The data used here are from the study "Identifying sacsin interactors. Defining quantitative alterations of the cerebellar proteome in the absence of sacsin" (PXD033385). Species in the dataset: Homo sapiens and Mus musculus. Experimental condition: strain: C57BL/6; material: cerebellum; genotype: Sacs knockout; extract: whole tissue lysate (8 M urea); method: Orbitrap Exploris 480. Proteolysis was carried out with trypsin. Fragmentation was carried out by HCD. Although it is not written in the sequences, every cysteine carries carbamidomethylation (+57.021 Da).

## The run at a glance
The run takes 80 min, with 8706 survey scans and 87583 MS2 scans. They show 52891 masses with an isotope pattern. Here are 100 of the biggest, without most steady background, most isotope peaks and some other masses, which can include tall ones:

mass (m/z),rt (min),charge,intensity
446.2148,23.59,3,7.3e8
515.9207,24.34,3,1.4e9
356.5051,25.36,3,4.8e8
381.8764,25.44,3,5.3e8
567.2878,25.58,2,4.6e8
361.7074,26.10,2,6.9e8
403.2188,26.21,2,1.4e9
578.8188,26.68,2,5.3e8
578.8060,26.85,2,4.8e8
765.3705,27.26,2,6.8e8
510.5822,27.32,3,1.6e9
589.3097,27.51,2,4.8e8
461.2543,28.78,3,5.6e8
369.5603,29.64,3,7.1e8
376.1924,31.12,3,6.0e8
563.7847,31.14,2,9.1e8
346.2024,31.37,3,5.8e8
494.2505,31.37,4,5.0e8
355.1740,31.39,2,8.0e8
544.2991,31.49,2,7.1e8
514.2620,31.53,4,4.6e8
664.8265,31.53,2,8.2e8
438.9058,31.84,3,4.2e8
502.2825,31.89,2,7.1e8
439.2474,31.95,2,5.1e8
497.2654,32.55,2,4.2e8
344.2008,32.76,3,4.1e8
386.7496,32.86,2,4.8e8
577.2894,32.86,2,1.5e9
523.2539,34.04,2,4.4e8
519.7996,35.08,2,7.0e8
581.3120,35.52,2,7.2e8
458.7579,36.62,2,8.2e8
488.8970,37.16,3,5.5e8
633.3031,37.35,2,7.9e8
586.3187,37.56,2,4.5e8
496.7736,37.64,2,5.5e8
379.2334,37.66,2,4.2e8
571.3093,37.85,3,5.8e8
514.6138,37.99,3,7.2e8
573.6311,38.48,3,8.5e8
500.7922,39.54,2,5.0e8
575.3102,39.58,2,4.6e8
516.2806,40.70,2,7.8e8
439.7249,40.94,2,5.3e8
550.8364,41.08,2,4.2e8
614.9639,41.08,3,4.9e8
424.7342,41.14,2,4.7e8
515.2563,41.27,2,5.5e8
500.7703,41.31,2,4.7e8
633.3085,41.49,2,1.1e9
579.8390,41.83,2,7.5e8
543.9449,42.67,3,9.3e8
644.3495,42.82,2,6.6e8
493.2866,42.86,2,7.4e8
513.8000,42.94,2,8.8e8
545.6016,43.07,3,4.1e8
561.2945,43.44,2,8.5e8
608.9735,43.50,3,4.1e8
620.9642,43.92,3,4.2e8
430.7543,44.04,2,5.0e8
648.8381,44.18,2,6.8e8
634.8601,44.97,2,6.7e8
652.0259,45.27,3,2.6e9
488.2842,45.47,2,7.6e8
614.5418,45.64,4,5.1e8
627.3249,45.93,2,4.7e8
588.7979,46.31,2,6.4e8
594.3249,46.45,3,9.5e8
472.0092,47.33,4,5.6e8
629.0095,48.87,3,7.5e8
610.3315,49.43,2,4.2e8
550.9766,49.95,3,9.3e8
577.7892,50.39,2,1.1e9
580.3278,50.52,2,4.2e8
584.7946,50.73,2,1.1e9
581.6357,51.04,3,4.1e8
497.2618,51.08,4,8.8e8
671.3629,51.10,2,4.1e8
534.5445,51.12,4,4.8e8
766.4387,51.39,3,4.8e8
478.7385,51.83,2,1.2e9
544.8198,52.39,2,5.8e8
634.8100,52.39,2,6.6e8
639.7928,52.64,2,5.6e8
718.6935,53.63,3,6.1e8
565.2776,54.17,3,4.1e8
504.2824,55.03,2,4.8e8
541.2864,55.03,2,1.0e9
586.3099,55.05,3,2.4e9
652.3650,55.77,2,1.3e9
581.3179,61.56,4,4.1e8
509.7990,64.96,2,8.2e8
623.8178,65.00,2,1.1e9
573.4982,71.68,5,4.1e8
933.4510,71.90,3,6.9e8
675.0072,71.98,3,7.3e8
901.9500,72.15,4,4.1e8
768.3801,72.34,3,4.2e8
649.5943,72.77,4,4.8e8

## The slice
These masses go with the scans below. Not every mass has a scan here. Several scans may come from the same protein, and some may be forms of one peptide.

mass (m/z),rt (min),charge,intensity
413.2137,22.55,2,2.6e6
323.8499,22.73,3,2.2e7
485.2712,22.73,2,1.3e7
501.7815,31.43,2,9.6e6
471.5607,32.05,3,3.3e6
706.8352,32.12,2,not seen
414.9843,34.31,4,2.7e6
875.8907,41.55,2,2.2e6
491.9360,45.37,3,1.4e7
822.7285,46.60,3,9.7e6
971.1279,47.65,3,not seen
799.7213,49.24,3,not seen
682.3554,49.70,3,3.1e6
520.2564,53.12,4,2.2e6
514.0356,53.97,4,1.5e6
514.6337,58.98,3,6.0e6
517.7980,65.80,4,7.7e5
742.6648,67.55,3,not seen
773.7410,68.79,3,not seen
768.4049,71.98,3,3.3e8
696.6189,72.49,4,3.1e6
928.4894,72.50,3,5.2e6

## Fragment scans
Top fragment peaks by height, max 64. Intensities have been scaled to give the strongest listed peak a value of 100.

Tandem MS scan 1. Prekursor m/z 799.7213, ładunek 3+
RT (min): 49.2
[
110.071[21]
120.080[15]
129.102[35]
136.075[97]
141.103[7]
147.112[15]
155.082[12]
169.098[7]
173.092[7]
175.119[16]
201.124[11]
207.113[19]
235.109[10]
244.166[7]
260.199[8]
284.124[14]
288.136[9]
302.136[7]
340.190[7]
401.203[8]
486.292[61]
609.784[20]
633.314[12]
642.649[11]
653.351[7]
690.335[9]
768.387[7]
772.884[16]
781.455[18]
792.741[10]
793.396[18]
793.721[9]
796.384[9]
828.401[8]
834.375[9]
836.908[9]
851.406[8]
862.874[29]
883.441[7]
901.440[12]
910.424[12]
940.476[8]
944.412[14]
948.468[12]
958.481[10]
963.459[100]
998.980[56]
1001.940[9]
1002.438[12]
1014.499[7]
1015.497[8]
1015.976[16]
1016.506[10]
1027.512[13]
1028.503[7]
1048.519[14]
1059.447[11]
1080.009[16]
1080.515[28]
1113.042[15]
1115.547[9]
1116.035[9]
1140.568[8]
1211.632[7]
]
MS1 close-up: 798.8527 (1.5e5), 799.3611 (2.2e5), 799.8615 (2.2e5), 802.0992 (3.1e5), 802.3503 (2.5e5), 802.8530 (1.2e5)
What each peak is:
175.12,y(1) +R
793.40,y(13)²⁺
963.46,y(16)²⁺ +PQD
998.98,y(17)²⁺ +A
1048.52,y(18)²⁺ +V
1113.04,y(19)²⁺ +E
173.09,b(2) +AT
302.14,b(3) +E
401.20,b(4) +V
207.11,y(4)-NH3²⁺
155.08,b(2)-H2O
284.12,b(3)-H2O
793.72,precursor-H2O³⁺
120.08,immonium F
136.08,immonium Y
Shortlist:
- ATEVAPQDFYQRFPSTETGPR, fairly confident
From: Protein shisa-8 (Shisa8, J3QNX5)

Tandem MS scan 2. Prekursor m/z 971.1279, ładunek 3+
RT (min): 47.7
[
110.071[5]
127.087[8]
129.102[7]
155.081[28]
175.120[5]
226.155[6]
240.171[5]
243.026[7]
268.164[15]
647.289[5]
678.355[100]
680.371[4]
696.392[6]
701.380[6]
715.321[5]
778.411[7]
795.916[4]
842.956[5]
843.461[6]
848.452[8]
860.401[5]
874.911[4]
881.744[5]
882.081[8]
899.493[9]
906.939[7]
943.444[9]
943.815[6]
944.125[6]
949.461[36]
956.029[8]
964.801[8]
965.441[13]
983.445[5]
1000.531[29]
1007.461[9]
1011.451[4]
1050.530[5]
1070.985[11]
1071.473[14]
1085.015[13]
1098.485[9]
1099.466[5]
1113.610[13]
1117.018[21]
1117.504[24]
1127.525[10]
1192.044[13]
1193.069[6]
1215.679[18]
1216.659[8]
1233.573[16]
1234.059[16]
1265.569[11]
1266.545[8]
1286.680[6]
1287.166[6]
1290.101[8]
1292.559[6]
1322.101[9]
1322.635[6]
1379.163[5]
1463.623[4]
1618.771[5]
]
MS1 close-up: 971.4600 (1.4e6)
What each peak is:
175.12,y(1) +R
678.36,y(6)
1011.45,y(9) +MSD
1098.49,y(10) +S
1292.56,y(12) +GH
715.32,y(13)²⁺ +H
874.91,y(15)²⁺ +RY
1070.99,y(18)²⁺ +QTY
1127.53,y(19)²⁺ +L
1192.04,y(20)²⁺ +E
1265.57,y(21)²⁺ +M[Oxidation]
1322.10,y(22)²⁺ +L
881.74,y(22)³⁺
155.08,b(2) +GP
268.16,b(3) +I
906.94,b(15)²⁺
1117.02,b(19)²⁺
1290.10,y(22)-CH4SO²⁺
1007.46,b(17)-NH3²⁺
127.09,a(2)
240.17,a(3)
949.46,precursor-CH4SO³⁺
964.80,precursor-H2O³⁺
110.07,immonium H
882.08,y(22)³⁺ iso1
Shortlist:
- GPILM[Oxidation]ELQTYRYHGHSMSDPGVSYR via the M+1 peak, confident
From: Pyruvate dehydrogenase E1 component subunit alpha, somatic form, mitochondrial (Pdha1, P35486) (or a close relative)

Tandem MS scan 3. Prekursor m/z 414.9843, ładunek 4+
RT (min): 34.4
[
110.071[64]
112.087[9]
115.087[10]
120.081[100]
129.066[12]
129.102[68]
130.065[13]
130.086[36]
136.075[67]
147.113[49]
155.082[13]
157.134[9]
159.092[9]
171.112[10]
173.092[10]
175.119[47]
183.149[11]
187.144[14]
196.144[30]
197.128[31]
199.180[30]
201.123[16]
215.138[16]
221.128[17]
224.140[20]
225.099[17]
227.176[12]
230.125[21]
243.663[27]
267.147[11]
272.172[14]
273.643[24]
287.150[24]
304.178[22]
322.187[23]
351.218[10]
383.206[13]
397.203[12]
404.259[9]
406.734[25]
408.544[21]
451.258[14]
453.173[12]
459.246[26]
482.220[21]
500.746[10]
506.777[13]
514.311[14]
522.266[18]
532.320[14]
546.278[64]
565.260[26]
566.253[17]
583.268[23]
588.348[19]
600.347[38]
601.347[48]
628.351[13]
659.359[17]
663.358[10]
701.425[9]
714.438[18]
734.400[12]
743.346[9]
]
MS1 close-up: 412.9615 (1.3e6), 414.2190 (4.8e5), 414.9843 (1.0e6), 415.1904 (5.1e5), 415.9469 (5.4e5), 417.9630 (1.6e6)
What each peak is:
147.11,y(1) +K
159.09,y(4)³⁺ +RGD
588.35,y(5) +L
701.43,y(6) +I
351.22,y(6)²⁺
451.26,y(8)²⁺ +AE
304.18,b(2) +FR
514.31,b(4) +PL
628.35,b(5) +N
129.10,y(1)-H2O
130.09,y(1)-NH3
406.73,y(7)-H2O²⁺
506.78,y(9)-NH3²⁺
287.15,b(2)-NH3
112.09,immonium R-NH3
120.08,immonium F
Shortlist:
- FRPLNQAEILRGDK, confident
From: Kinesin heavy chain isoform 5A (Kif5a, P33175)

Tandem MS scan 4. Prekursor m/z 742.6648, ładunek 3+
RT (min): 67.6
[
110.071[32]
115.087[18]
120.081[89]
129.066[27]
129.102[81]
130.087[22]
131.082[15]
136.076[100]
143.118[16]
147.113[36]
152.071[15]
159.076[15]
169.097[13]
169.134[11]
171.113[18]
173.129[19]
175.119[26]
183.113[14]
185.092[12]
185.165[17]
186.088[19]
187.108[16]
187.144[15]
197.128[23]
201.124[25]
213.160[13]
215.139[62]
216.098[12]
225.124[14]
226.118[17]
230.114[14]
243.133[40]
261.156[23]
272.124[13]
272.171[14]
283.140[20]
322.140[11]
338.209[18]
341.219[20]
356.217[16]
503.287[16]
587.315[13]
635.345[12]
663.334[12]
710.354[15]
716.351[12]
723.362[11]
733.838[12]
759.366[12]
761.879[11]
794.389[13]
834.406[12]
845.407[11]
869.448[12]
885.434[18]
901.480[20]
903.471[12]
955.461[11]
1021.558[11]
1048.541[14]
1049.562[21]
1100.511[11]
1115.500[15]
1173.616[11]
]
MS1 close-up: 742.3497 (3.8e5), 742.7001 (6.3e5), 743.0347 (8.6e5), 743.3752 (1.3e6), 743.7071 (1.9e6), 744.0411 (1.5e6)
What each peak is:
147.11,y(1) +K
261.16,y(3) +GG
131.08,y(3)²⁺
230.11,b(4)²⁺
587.32,b(5) +K
716.35,b(6) +E
845.41,b(7) +E
129.10,y(1)-H2O
130.09,y(1)-NH3
187.11,y(2)-NH3
Shortlist:
- SDQKKEEEEEAAAAM[Oxidation]ATEGGK via the M+1 peak, doubtful
From: Transcription factor Sp4 (Sp4, Q62445), if the peptide is right

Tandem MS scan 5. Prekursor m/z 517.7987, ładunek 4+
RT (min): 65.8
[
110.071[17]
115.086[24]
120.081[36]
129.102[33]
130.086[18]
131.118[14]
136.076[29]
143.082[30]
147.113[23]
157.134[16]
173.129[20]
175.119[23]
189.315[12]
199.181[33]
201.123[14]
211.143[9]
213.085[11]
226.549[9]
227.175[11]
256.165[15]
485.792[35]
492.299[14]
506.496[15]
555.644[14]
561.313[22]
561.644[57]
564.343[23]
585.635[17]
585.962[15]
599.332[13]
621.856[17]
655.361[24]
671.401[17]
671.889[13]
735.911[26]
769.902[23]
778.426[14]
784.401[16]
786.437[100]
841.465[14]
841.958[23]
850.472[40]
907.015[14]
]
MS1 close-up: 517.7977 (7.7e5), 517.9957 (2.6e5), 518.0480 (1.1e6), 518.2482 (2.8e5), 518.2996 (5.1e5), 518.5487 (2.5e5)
What each peak is:
147.11,y(1) +K
564.34,y(9)²⁺
621.86,y(10)²⁺ +D
671.40,y(11)²⁺ +V
735.91,y(12)²⁺ +E
786.44,y(13)²⁺ +T
850.47,y(14)²⁺ +Q
907.02,y(15)²⁺ +L
143.08,b(2) +AA
256.17,b(3) +I
129.10,y(1)-H2O
130.09,y(1)-NH3
841.47,y(14)-H2O²⁺
841.96,y(14)-NH3²⁺
115.09,a(2)
Shortlist:
- AAILQTEVDALRLRLEEK, confident
From: ELKS/Rab6-interacting/CAST family member 1 (Erc1, Q99MI1) (or a close relative)

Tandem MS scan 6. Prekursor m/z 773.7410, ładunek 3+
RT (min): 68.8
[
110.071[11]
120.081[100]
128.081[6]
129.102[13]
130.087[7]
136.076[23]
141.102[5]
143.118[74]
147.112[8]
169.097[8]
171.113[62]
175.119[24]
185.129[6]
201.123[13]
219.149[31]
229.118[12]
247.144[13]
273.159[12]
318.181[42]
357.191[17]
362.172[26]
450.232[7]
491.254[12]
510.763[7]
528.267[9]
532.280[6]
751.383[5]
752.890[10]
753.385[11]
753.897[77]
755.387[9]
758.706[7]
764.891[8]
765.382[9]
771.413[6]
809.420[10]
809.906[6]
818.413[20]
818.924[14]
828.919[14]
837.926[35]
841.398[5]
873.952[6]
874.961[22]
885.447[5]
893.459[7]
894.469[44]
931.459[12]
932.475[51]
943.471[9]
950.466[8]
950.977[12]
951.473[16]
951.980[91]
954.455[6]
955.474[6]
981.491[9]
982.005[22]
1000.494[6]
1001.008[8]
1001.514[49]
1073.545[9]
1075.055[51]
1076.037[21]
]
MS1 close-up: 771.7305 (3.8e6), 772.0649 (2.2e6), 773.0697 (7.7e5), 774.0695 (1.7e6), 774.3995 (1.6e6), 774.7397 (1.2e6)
What each peak is:
175.12,y(1) +R
510.76,y(8)²⁺
837.93,y(14)²⁺
894.47,y(15)²⁺ +L
951.98,y(16)²⁺ +D
1001.51,y(17)²⁺ +V
1075.06,y(18)²⁺ +F
171.11,b(2) +AV
318.18,b(3) +F
532.28,b(5) +VD
764.89,y(13)-NH3²⁺
828.92,y(14)-H2O²⁺
943.47,y(16)-NH3²⁺
143.12,a(2)
201.12,internal TV
219.15,internal VF-CO
229.12,internal DL
247.14,internal VF
362.17,internal FVD
120.08,immonium F
136.08,immonium Y
Shortlist:
- AVFVDLEPTVIDEIRNGP[Oxidation]YR, doubtful
From: Tubulin alpha-4A chain (Tuba4a, P68368), if the peptide is right

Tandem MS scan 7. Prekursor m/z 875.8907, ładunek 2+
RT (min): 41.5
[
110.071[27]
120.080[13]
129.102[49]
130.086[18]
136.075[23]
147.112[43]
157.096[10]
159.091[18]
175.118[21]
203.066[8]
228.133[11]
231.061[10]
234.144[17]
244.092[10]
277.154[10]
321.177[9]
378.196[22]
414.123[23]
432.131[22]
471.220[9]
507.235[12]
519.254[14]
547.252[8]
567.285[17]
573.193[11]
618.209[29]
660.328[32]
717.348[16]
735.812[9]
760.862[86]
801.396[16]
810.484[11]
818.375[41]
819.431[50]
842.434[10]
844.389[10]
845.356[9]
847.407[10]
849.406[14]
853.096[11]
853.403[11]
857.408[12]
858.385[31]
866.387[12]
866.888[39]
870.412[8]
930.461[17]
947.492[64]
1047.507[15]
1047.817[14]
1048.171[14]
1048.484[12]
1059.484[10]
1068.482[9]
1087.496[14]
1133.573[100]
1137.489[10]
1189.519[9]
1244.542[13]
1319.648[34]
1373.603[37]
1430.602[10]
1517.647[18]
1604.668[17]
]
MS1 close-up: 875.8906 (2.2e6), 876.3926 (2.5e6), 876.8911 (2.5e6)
What each peak is:
147.11,y(1) +K
234.14,y(2) +S
321.18,y(3) +S
378.20,y(4) +G
507.24,y(5) +E
819.43,y(8) +GRV
947.49,y(9) +Q
1133.57,y(10) +W
567.29,y(10)²⁺
1319.65,y(11) +W
660.33,y(11)²⁺
717.35,y(12)²⁺ +N
760.86,y(13)²⁺ +S
818.38,y(14)²⁺ +D
231.06,b(2) +DD
432.13,b(4) +SN
618.21,b(5) +W
1244.54,b(10)
1373.60,b(11) +E
1430.60,b(12) +G
1517.65,b(13) +S
1604.67,b(14) +S
129.10,y(1)-H2O
130.09,y(1)-NH3
930.46,y(9)-NH3
414.12,b(4)-H2O
203.07,a(2)
866.89,precursor-H2O²⁺
159.09,immonium W
Shortlist:
- DDSNWWQGRVEGSSK, confident
From: 55 kDa erythrocyte membrane protein (Mpp1, P70290)

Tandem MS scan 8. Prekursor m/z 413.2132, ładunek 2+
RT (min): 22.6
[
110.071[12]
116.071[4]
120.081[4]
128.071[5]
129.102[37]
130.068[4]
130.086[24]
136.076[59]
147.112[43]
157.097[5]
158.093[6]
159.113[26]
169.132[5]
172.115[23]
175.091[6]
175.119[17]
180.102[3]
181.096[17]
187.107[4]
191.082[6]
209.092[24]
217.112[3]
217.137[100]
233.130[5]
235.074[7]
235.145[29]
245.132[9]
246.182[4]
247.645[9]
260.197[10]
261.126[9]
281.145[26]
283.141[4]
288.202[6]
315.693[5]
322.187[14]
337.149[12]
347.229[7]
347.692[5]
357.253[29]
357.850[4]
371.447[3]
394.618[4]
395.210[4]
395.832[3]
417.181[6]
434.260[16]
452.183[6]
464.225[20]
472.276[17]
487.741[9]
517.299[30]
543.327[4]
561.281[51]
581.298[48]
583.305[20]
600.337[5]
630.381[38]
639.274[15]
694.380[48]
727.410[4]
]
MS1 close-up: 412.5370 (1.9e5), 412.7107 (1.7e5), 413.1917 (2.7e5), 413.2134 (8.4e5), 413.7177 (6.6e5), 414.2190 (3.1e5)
What each peak is:
147.11,y(1) +K
260.20,y(2) +I
347.23,y(3) +S
434.26,y(4) +S
581.30,y(5) +M[Oxidation]
694.38,y(6) +L
347.69,y(6)²⁺
245.13,b(2) +ML
129.10,y(1)-H2O
130.09,y(1)-NH3
517.30,y(5)-CH4SO
630.38,y(6)-CH4SO
315.69,y(6)-CH4SO²⁺
217.14,a(2)
Shortlist:
- MLM[Oxidation]SSIK, confident
From: Inositol monophosphatase 1 (Impa1, O55023)

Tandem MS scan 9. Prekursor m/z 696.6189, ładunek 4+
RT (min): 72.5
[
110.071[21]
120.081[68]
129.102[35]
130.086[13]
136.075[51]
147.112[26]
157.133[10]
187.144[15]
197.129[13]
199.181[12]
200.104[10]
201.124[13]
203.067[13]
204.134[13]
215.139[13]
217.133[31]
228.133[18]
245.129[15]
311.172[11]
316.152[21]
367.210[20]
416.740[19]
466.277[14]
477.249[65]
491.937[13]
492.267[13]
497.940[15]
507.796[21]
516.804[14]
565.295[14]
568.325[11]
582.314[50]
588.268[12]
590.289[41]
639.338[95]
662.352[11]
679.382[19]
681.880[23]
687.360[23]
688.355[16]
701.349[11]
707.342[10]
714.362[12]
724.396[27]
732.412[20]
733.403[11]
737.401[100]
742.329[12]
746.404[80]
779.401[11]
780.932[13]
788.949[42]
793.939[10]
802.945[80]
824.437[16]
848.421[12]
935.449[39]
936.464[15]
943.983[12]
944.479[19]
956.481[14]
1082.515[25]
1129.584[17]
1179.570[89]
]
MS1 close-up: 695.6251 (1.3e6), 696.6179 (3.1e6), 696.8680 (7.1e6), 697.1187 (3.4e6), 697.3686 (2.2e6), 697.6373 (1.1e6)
What each peak is:
147.11,y(1) +K
588.27,y(4) +DYY
701.35,y(5) +I
848.42,y(6) +F
935.45,y(7) +S
1082.52,y(8) +F
1179.57,y(9) +P
590.29,y(9)²⁺
477.25,b(9)²⁺
582.31,b(11)²⁺ +PL
639.34,b(12)²⁺ +N
746.40,b(14)²⁺ +IT
497.94,b(14)³⁺
802.95,b(15)²⁺ +L
129.10,y(1)-H2O
130.09,y(1)-NH3
688.36,y(11)-H2O²⁺
936.46,b(9)-NH3
687.36,b(13)-NH3²⁺
737.40,b(14)-H2O²⁺
793.94,b(15)-H2O²⁺
187.14,internal IT-CO
197.13,internal IT-H2O
215.14,internal IT
217.13,internal PF-CO
228.13,internal LN
245.13,internal PF
311.17,internal AAAP
707.34,internal PFSFID
120.08,immonium F
136.08,immonium Y
Shortlist:
- RAAAPDRTNPLNITLPFSFIDYYK, fairly confident
From: Heat shock 70 kDa protein 12A (Hspa12a, Q8K0U4)

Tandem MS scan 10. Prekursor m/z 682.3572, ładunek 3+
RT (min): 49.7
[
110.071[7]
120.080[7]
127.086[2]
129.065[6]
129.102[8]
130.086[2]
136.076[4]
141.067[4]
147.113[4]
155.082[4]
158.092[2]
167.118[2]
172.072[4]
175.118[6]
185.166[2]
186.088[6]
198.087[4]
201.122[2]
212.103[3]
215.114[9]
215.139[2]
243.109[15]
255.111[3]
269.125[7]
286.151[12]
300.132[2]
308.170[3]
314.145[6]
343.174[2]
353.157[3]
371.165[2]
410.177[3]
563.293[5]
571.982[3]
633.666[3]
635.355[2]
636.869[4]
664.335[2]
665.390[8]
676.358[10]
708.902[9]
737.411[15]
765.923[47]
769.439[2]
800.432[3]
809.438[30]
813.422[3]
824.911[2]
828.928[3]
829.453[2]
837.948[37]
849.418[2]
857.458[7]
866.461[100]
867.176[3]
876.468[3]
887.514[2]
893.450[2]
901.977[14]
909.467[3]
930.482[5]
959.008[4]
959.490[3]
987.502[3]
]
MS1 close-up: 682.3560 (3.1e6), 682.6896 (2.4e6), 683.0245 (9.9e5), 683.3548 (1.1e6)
What each peak is:
175.12,y(1) +R
635.36,y(5)
636.87,y(11)²⁺
665.39,y(12)²⁺ +G
708.90,y(13)²⁺ +S
737.41,y(14)²⁺ +G
765.92,y(15)²⁺ +G
809.44,y(16)²⁺ +S
837.95,y(17)²⁺ +G
866.46,y(18)²⁺ +G
901.98,y(19)²⁺ +A
930.48,y(20)²⁺ +G
959.01,y(21)²⁺ +G
987.50,y(22)²⁺ +G
129.07,b(2) +AG
186.09,b(3) +G
243.11,b(4) +G
314.15,b(5) +A
371.17,b(6) +G
887.51,y(7)-NH3
800.43,y(16)-H2O²⁺
857.46,y(18)-H2O²⁺
893.45,y(19)-NH3²⁺
353.16,b(6)-H2O
410.18,b(7)-H2O
158.09,a(3)
215.11,a(4)
286.15,a(5)
343.17,a(6)
676.36,precursor-H2O³⁺
127.09,internal GP-CO
155.08,internal GP
172.07,internal GGG
136.08,immonium Y
Shortlist:
- AGGGAGGSGGSGPSAILRLPSYR, confident
From: Voltage-dependent calcium channel gamma-8 subunit (Cacng8, Q8VHW2)

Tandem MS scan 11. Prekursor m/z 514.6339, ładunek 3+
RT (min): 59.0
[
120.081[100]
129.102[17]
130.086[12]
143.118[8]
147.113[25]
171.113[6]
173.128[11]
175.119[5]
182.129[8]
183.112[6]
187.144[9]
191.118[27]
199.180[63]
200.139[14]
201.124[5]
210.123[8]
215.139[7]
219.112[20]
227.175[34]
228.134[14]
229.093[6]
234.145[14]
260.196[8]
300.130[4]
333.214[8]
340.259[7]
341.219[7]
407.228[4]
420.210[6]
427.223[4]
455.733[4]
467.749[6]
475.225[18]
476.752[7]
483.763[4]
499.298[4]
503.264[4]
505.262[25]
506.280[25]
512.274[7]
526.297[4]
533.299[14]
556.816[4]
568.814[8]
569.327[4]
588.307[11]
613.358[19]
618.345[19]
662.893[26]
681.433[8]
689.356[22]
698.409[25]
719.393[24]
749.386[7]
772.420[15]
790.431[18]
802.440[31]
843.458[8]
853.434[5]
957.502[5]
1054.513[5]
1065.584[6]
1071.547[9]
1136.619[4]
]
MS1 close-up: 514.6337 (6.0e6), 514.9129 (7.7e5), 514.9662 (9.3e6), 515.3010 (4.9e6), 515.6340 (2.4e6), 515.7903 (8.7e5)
What each peak is:
147.11,y(1) +K
234.15,y(2) +S
333.21,y(3) +V
505.26,y(5) +GD
618.35,y(6) +L
719.39,y(7) +T
790.43,y(8) +A
227.18,b(2) +LL
340.26,b(3) +L
681.43,b(6) +INN
129.10,y(1)-H2O
130.09,y(1)-NH3
772.42,y(8)-H2O
843.46,y(9)-H2O
957.50,y(10)-H2O
1071.55,y(11)-H2O
199.18,a(2)
300.13,internal NNA
341.22,internal LIN
Shortlist:
- LLLINNAATLGDVSK, confident
From: Sepiapterin reductase (Spr, Q64105)

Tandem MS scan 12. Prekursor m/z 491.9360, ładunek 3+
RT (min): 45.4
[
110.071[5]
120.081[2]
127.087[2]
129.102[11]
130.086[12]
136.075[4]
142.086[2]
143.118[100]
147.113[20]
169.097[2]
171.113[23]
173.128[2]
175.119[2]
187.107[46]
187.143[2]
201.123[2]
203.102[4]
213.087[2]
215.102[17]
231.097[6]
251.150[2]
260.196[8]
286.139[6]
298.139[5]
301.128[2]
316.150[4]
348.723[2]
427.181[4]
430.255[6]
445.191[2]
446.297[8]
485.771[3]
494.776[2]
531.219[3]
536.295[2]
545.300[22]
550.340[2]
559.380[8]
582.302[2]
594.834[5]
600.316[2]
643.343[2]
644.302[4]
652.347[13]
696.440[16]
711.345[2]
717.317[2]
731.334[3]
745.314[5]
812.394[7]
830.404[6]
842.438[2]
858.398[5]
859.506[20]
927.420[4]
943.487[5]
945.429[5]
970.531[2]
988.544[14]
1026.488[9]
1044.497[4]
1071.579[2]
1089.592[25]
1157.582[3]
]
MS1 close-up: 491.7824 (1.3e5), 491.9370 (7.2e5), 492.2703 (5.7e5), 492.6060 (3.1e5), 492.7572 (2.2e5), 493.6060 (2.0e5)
What each peak is:
147.11,y(1) +K
260.20,y(2) +I
446.30,y(4) +SV
559.38,y(5) +L
696.44,y(6) +H
348.72,y(6)²⁺
859.51,y(7) +Y
430.26,y(7)²⁺
988.54,y(8) +E
494.78,y(8)²⁺
1089.59,y(9) +T
545.30,y(9)²⁺
594.83,y(10)²⁺ +V
652.35,y(11)²⁺ +D
171.11,b(2) +AV
286.14,b(3) +D
129.10,y(1)-H2O
130.09,y(1)-NH3
970.53,y(8)-H2O
485.77,y(8)-H2O²⁺
1071.58,y(9)-H2O
536.30,y(9)-H2O²⁺
643.34,y(11)-H2O²⁺
143.12,a(2)
169.10,internal SV-H2O
173.13,internal VT-CO
187.11,internal SV
201.12,internal VT
203.10,internal TE-CO
213.09,internal TE-H2O
215.10,internal VD
231.10,internal TE
251.15,internal HL
298.14,internal DVT-H2O
301.13,internal YH
316.15,internal DVT
445.19,internal DVTE
531.22,internal TEYH
110.07,immonium H
136.08,immonium Y
Shortlist:
- AVDVTEYHLSVIK, confident
From: Synaptotagmin-12 (Syt12, Q920N7)

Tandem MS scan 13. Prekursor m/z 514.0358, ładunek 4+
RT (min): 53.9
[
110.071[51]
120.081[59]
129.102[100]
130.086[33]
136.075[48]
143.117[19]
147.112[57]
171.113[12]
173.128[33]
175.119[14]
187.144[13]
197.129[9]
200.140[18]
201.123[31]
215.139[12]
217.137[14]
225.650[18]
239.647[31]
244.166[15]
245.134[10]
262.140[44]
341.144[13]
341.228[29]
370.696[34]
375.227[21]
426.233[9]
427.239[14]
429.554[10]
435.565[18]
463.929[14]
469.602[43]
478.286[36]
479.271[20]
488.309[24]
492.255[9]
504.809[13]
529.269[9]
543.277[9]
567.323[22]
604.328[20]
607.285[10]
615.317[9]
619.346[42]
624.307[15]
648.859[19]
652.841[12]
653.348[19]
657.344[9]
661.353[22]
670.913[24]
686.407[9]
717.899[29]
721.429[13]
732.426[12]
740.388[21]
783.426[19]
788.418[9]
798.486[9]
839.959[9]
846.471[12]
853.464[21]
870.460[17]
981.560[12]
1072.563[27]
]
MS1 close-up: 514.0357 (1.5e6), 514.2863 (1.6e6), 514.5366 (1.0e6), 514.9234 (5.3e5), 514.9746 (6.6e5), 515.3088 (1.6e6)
What each peak is:
147.11,y(1) +K
262.14,y(2) +D
375.23,y(3) +L
488.31,y(4) +L
619.35,y(5) +M
732.43,y(6) +I
846.47,y(7) +N
1072.56,y(9) +PE
788.42,y(13)²⁺
341.23,b(3) +RIA
478.29,b(4) +H
239.65,b(4)²⁺
740.39,b(6) +FD
370.70,b(6)²⁺
853.46,b(7) +L
427.24,b(7)²⁺
981.56,b(8) +K
604.33,b(10)²⁺ +PE
661.35,b(11)²⁺ +N
717.90,b(12)²⁺ +I
783.43,b(13)²⁺ +M
839.96,b(14)²⁺ +L
129.10,y(1)-H2O
130.09,y(1)-NH3
648.86,y(11)-NH3²⁺
652.84,b(11)-NH3²⁺
341.14,internal PEN
110.07,immonium H
120.08,immonium F
Shortlist:
- RIAHFDLKPENIMLLDK, confident
From: Death-associated protein kinase 3 (Dapk3, O54784)

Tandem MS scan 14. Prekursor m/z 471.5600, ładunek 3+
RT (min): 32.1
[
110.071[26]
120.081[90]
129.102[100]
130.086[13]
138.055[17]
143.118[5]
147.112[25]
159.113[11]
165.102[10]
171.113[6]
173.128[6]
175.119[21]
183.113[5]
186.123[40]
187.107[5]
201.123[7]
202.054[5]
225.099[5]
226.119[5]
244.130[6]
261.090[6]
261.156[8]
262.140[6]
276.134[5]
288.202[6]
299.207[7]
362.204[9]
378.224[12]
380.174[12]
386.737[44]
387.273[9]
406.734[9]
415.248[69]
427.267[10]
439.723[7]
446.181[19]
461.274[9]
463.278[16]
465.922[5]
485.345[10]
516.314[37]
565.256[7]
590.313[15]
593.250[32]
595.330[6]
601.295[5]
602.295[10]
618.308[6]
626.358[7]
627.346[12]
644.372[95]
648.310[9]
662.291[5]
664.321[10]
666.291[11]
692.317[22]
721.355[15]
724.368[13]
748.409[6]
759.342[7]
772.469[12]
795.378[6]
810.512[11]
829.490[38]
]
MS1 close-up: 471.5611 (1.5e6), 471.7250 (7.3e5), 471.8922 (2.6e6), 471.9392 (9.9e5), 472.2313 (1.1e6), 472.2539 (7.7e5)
What each peak is:
147.11,y(1) +K
261.16,y(2) +N
362.20,y(3) +T
461.27,y(4) +V
590.31,y(5) +E
721.36,y(6) +M
446.18,b(3) +RCE
593.25,b(4) +F
692.32,b(5) +V
129.10,y(1)-H2O
130.09,y(1)-NH3
244.13,y(2)-NH3
565.26,a(4)
664.32,a(5)
120.08,immonium F
Shortlist:
- RCEFVMEVTNK, confident
From: UTP--glucose-1-phosphate uridylyltransferase (Ugp2, Q91ZJ5)

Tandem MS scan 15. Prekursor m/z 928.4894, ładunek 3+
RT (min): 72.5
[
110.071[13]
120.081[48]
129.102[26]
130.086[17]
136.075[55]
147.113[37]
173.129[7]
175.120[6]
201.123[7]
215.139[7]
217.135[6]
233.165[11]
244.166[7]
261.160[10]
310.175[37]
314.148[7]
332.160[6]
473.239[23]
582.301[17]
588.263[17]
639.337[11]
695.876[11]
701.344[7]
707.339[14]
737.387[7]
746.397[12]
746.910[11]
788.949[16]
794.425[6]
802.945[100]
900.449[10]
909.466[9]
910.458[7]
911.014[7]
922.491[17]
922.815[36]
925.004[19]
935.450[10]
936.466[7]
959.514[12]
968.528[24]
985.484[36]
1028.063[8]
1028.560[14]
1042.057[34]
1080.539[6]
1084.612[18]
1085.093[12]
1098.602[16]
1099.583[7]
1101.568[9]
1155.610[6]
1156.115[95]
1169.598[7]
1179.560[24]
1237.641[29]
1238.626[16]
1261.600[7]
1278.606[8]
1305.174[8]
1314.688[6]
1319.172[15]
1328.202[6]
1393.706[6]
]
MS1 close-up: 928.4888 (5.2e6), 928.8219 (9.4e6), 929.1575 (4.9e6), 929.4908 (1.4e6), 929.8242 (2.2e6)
The same neutral mass as scan 9, at another charge and at about the same time. The peaks in common include that scan's b(12)²⁺, b(14)²⁺, b(15)²⁺, y(1), y(4), y(5), y(7) and y(9).
What each peak is:
147.11,y(1) +K
310.18,y(2) +Y
473.24,y(3) +Y
588.26,y(4) +D
701.34,y(5) +I
935.45,y(7) +SF
1179.56,y(9) +PF
1393.71,y(11) +TL
1101.57,y(18)²⁺
582.30,b(6)
639.34,b(12)²⁺
695.88,b(13)²⁺ +I
746.40,b(14)²⁺ +T
802.95,b(15)²⁺ +L
925.00,b(17)²⁺ +PF
968.53,b(18)²⁺ +S
1042.06,b(19)²⁺ +F
1098.60,b(20)²⁺ +I
1156.12,b(21)²⁺ +D
1237.64,b(22)²⁺ +Y
1319.17,b(23)²⁺ +Y
129.10,y(1)-H2O
130.09,y(1)-NH3
1305.17,y(23)-H2O²⁺
936.47,b(9)-NH3
737.39,b(14)-H2O²⁺
794.43,b(15)-NH3²⁺
959.51,b(18)-H2O²⁺
922.49,precursor-H2O³⁺
922.82,precursor-NH3³⁺
215.14,internal IT
233.17,internal FI-CO
261.16,internal FI
314.15,internal PFS-H2O
332.16,internal PFS
707.34,internal PFSFID
120.08,immonium F
136.08,immonium Y
Shortlist:
- RAAAPDRTNPLNITLPFSFIDYYK, confident
From: Heat shock 70 kDa protein 12A (Hspa12a, Q8K0U4)

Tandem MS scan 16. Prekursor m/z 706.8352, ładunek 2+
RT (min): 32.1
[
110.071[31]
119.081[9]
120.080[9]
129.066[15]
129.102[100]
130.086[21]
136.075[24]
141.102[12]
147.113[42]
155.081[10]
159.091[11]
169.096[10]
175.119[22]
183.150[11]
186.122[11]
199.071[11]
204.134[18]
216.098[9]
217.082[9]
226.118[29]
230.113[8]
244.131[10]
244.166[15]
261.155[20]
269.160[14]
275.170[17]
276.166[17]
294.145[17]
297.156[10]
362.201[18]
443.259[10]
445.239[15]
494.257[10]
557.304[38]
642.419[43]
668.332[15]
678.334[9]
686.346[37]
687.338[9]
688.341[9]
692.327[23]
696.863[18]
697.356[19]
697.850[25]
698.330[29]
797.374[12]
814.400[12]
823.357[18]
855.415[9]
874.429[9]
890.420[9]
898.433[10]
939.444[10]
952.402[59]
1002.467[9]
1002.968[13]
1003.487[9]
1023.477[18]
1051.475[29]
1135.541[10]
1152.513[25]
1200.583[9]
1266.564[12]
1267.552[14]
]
Same neutral mass as scan 14, in a different charge state and at about the same time. The peaks in common include scan 14's b(5), y(1), y(2) and y(3).
What each peak is:
147.11,y(1) +K
261.16,y(2) +N
362.20,y(3) +T
692.33,b(5)
823.36,b(6) +M
952.40,b(7) +E
1051.48,b(8) +V
1152.51,b(9) +T
1266.56,b(10) +N
129.10,y(1)-H2O
130.09,y(1)-NH3
244.13,y(2)-NH3
443.26,y(4)-H2O
1023.48,a(8)
698.33,precursor-NH3²⁺
120.08,immonium F
Shortlist:
- RCEFVMEVTNK, confident
From: UTP--glucose-1-phosphate uridylyltransferase (Ugp2, Q91ZJ5)
Another precursor seems to contribute: AGPAWMVTRNEGHEEKPLPPAQSQTQEGGPAAGK, 5+, precursor 706.15. Ions: b(2) 129.07, y(2) 204.13, b(3) 226.12, y(3) 275.17, b(4) 297.16, y(7) 557.30, y(8) 686.35, y(9) 814.40

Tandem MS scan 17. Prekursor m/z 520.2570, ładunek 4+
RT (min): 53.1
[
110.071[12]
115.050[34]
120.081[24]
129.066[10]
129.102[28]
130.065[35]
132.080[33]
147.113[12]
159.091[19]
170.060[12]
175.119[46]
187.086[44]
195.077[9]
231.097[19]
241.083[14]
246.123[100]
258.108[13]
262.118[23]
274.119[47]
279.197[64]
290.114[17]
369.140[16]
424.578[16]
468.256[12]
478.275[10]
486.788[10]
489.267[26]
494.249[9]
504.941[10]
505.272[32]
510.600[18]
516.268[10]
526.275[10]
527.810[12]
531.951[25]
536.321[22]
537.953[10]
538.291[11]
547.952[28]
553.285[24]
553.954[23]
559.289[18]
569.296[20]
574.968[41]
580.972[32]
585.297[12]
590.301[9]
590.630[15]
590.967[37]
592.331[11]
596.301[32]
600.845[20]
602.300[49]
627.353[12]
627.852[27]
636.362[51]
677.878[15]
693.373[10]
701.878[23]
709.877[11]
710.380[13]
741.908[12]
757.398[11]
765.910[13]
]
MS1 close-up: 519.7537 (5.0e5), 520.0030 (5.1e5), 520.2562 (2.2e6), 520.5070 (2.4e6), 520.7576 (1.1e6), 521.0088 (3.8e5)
What each peak is:
175.12,y(1) +R
279.20,y(4)²⁺ +LIR
486.79,y(8)²⁺
536.32,y(9)²⁺ +V
600.85,y(10)²⁺ +E
636.36,y(11)²⁺ +A
424.58,y(11)³⁺
709.88,y(12)²⁺ +M[Oxidation]
516.27,y(13)³⁺ +Q
559.29,y(14)³⁺ +E
602.30,y(15)³⁺ +E
274.12,b(2) +SW
478.28,y(8)-NH3²⁺
527.81,y(9)-NH3²⁺
592.33,y(10)-NH3²⁺
627.35,y(11)-H2O²⁺
627.85,y(11)-NH3²⁺
677.88,y(12)-CH4SO²⁺
246.12,a(2)
159.09,immonium W
710.38,y(12)²⁺ iso1
Shortlist:
- SWEEQM[Oxidation]AEVGRSDLIRR, confident
From: Transcription factor A, mitochondrial (Tfam, P40630)

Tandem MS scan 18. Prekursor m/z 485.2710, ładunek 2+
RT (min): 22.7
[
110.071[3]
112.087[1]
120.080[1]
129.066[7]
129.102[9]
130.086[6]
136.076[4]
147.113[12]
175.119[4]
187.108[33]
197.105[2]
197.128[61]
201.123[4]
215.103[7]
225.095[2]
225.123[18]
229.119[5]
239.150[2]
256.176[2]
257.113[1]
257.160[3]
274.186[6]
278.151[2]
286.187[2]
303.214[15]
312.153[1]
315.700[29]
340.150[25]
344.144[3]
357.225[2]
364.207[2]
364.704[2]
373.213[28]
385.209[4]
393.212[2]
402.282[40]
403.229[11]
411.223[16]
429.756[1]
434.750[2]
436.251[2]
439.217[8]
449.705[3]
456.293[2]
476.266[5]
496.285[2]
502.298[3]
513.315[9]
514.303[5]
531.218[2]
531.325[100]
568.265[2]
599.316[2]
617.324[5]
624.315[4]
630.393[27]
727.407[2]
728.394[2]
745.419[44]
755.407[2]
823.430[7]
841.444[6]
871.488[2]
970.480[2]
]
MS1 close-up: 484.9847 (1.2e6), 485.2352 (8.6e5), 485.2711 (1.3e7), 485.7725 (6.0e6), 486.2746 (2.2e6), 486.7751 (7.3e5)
What each peak is:
147.11,y(1) +K
303.21,y(2) +R
402.28,y(3) +V
531.33,y(4) +E
630.39,y(5) +V
315.70,y(5)²⁺
745.42,y(6) +D
373.21,y(6)²⁺
429.76,y(7)²⁺ +I
225.12,b(2) +[Glu->pyro-Glu]-EI
340.15,b(3) +D
439.22,b(4) +V
568.27,b(5) +E
823.43,b(7) +VR
129.10,y(1)-H2O
130.09,y(1)-NH3
286.19,y(2)-NH3
513.32,y(4)-H2O
514.30,y(4)-NH3
257.16,y(4)-H2O²⁺
727.41,y(6)-H2O
728.39,y(6)-NH3
364.21,y(6)-H2O²⁺
364.70,y(6)-NH3²⁺
197.13,a(2)
312.15,a(3)
411.22,a(4)
476.27,precursor-H2O²⁺
187.11,internal DV-CO
201.12,internal ID-CO
215.10,internal DV
229.12,internal ID
256.18,internal VR
344.14,internal DVE
112.09,immonium R-NH3
Shortlist:
- [Glu->pyro-Glu]-EIDVEVRK, fairly confident
From: Pyruvate dehydrogenase E1 component subunit alpha, somatic form, mitochondrial (Pdha1, P35486)

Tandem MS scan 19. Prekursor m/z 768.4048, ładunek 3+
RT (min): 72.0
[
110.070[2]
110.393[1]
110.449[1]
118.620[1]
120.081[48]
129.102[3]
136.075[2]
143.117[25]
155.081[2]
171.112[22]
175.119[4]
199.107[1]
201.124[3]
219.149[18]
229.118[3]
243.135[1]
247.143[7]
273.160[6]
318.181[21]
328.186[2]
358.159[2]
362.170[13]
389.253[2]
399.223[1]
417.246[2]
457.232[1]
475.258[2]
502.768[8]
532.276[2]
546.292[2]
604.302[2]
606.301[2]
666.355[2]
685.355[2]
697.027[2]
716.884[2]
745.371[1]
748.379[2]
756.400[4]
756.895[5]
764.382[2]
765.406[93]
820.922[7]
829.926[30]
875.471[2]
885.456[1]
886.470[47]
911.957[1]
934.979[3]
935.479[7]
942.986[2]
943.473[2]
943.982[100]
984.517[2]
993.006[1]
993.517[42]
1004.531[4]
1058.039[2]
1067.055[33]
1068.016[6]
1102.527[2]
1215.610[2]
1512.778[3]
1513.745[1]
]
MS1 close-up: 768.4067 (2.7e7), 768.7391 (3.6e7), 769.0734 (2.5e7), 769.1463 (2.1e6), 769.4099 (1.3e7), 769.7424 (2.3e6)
What each peak is:
175.12,y(1) +R
606.30,y(5)
1004.53,y(8) +EIR
502.77,y(8)²⁺
666.36,y(11)²⁺ +VID
716.88,y(12)²⁺ +T
765.41,y(13)²⁺ +P
829.93,y(14)²⁺ +E
886.47,y(15)²⁺ +L
943.98,y(16)²⁺ +D
993.52,y(17)²⁺ +V
1067.06,y(18)²⁺ +F
171.11,b(2) +AV
318.18,b(3) +F
417.25,b(4) +V
532.28,b(5) +D
934.98,b(17)²⁺
745.37,y(6)-NH3
1102.53,y(9)-NH3
1215.61,y(10)-NH3
1512.78,y(13)-NH3
756.90,y(13)-NH3²⁺
820.92,y(14)-H2O²⁺
935.48,y(16)-NH3²⁺
984.52,y(17)-H2O²⁺
1058.04,y(18)-H2O²⁺
756.40,b(7)-H2O
143.12,a(2)
389.25,a(4)
155.08,internal GP
199.11,internal PT
201.12,internal TV
219.15,internal VF-CO
229.12,internal DL
243.14,internal LE
247.14,internal VF
328.19,internal VDL
358.16,internal DLE
362.17,internal FVD
457.23,internal VDLE
475.26,internal FVDL
120.08,immonium F
136.08,immonium Y
Shortlist:
- AVFVDLEPTVIDEIRNGPYR, confident
From: Tubulin alpha-4A chain (Tuba4a, P68368)

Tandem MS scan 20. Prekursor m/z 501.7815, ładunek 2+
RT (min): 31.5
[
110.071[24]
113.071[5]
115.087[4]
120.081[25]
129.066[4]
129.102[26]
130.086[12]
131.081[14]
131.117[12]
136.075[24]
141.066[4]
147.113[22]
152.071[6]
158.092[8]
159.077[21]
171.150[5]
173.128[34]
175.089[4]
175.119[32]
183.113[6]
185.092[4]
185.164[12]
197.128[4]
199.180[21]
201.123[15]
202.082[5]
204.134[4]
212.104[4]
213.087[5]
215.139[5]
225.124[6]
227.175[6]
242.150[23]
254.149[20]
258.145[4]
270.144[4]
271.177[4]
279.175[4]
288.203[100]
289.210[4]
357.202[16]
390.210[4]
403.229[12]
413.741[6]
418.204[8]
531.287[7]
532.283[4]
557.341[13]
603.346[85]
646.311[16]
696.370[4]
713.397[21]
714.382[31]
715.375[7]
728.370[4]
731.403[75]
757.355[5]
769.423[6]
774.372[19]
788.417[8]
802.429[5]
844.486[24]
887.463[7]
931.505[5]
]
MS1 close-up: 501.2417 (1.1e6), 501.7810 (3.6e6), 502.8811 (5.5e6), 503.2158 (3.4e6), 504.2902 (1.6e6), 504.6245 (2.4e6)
What each peak is:
175.12,y(1) +R
288.20,y(2) +I
403.23,y(3) +D
603.35,y(5) +TV
731.40,y(6) +Q
844.49,y(7) +L
159.08,b(2) +AS
158.09,y(1)-NH3
271.18,y(2)-NH3
713.40,y(6)-H2O
714.38,y(6)-NH3
357.20,y(6)-H2O²⁺
413.74,y(7)-H2O²⁺
141.07,b(2)-H2O
254.15,b(3)-H2O
131.08,a(2)
173.13,internal SL-CO
183.11,internal SL-H2O
201.12,internal SL
242.15,internal LQ
Shortlist:
- ASLQTVDIR, confident
From: Transient receptor potential cation channel subfamily M member 3 (Trpm3, J9SQF3)

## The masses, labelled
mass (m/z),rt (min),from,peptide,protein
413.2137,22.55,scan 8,MLM[Oxidation]SSIK,Impa1
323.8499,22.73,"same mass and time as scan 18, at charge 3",[Glu->pyro-Glu]-EIDVEVRK,Pdha1
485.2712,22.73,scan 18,[Glu->pyro-Glu]-EIDVEVRK,Pdha1
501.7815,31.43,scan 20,ASLQTVDIR,Trpm3
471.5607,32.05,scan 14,RCEFVMEVTNK,Ugp2
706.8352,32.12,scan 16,RCEFVMEVTNK,Ugp2
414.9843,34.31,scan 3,FRPLNQAEILRGDK,Kif5a
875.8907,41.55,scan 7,DDSNWWQGRVEGSSK,Mpp1
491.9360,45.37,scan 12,AVDVTEYHLSVIK,Syt12
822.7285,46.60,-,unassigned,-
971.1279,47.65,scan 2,GPILM[Oxidation]ELQTYRYHGHSMSDPGVSYR via the M+1 peak,Pdha1 (or a close relative)
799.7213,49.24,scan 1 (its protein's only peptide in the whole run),ATEVAPQDFYQRFPSTETGPR,Shisa8 (rests on one peptide)
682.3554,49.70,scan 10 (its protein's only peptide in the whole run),AGGGAGGSGGSGPSAILRLPSYR,Cacng8 (rests on one peptide)
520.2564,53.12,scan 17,SWEEQM[Oxidation]AEVGRSDLIRR,Tfam
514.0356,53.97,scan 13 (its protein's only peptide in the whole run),RIAHFDLKPENIMLLDK,Dapk3 (rests on one peptide)
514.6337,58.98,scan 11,LLLINNAATLGDVSK,Spr
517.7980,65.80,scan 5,AAILQTEVDALRLRLEEK,Erc1 (or a close relative)
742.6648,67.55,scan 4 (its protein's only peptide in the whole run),SDQKKEEEEEAAAAM[Oxidation]ATEGGK via the M+1 peak (only a guess),"Sp4, if the peptide is right (rests on one peptide)"
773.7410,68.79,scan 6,AVFVDLEPTVIDEIRNGP[Oxidation]YR (only a guess),"Tuba4a, if the peptide is right"
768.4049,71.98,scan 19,AVFVDLEPTVIDEIRNGPYR,Tuba4a
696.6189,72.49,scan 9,RAAAPDRTNPLNITLPFSFIDYYK,Hspa12a
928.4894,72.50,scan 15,RAAAPDRTNPLNITLPFSFIDYYK,Hspa12a

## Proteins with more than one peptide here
- Scans 2 and 18: 2 peptides of Pyruvate dehydrogenase E1 component subunit alpha, somatic form, mitochondrial (Pdha1, P35486). These scans cover residues 278-302 and 337-344 of its 390 residues. 1 of the peptides could also come from a close relative.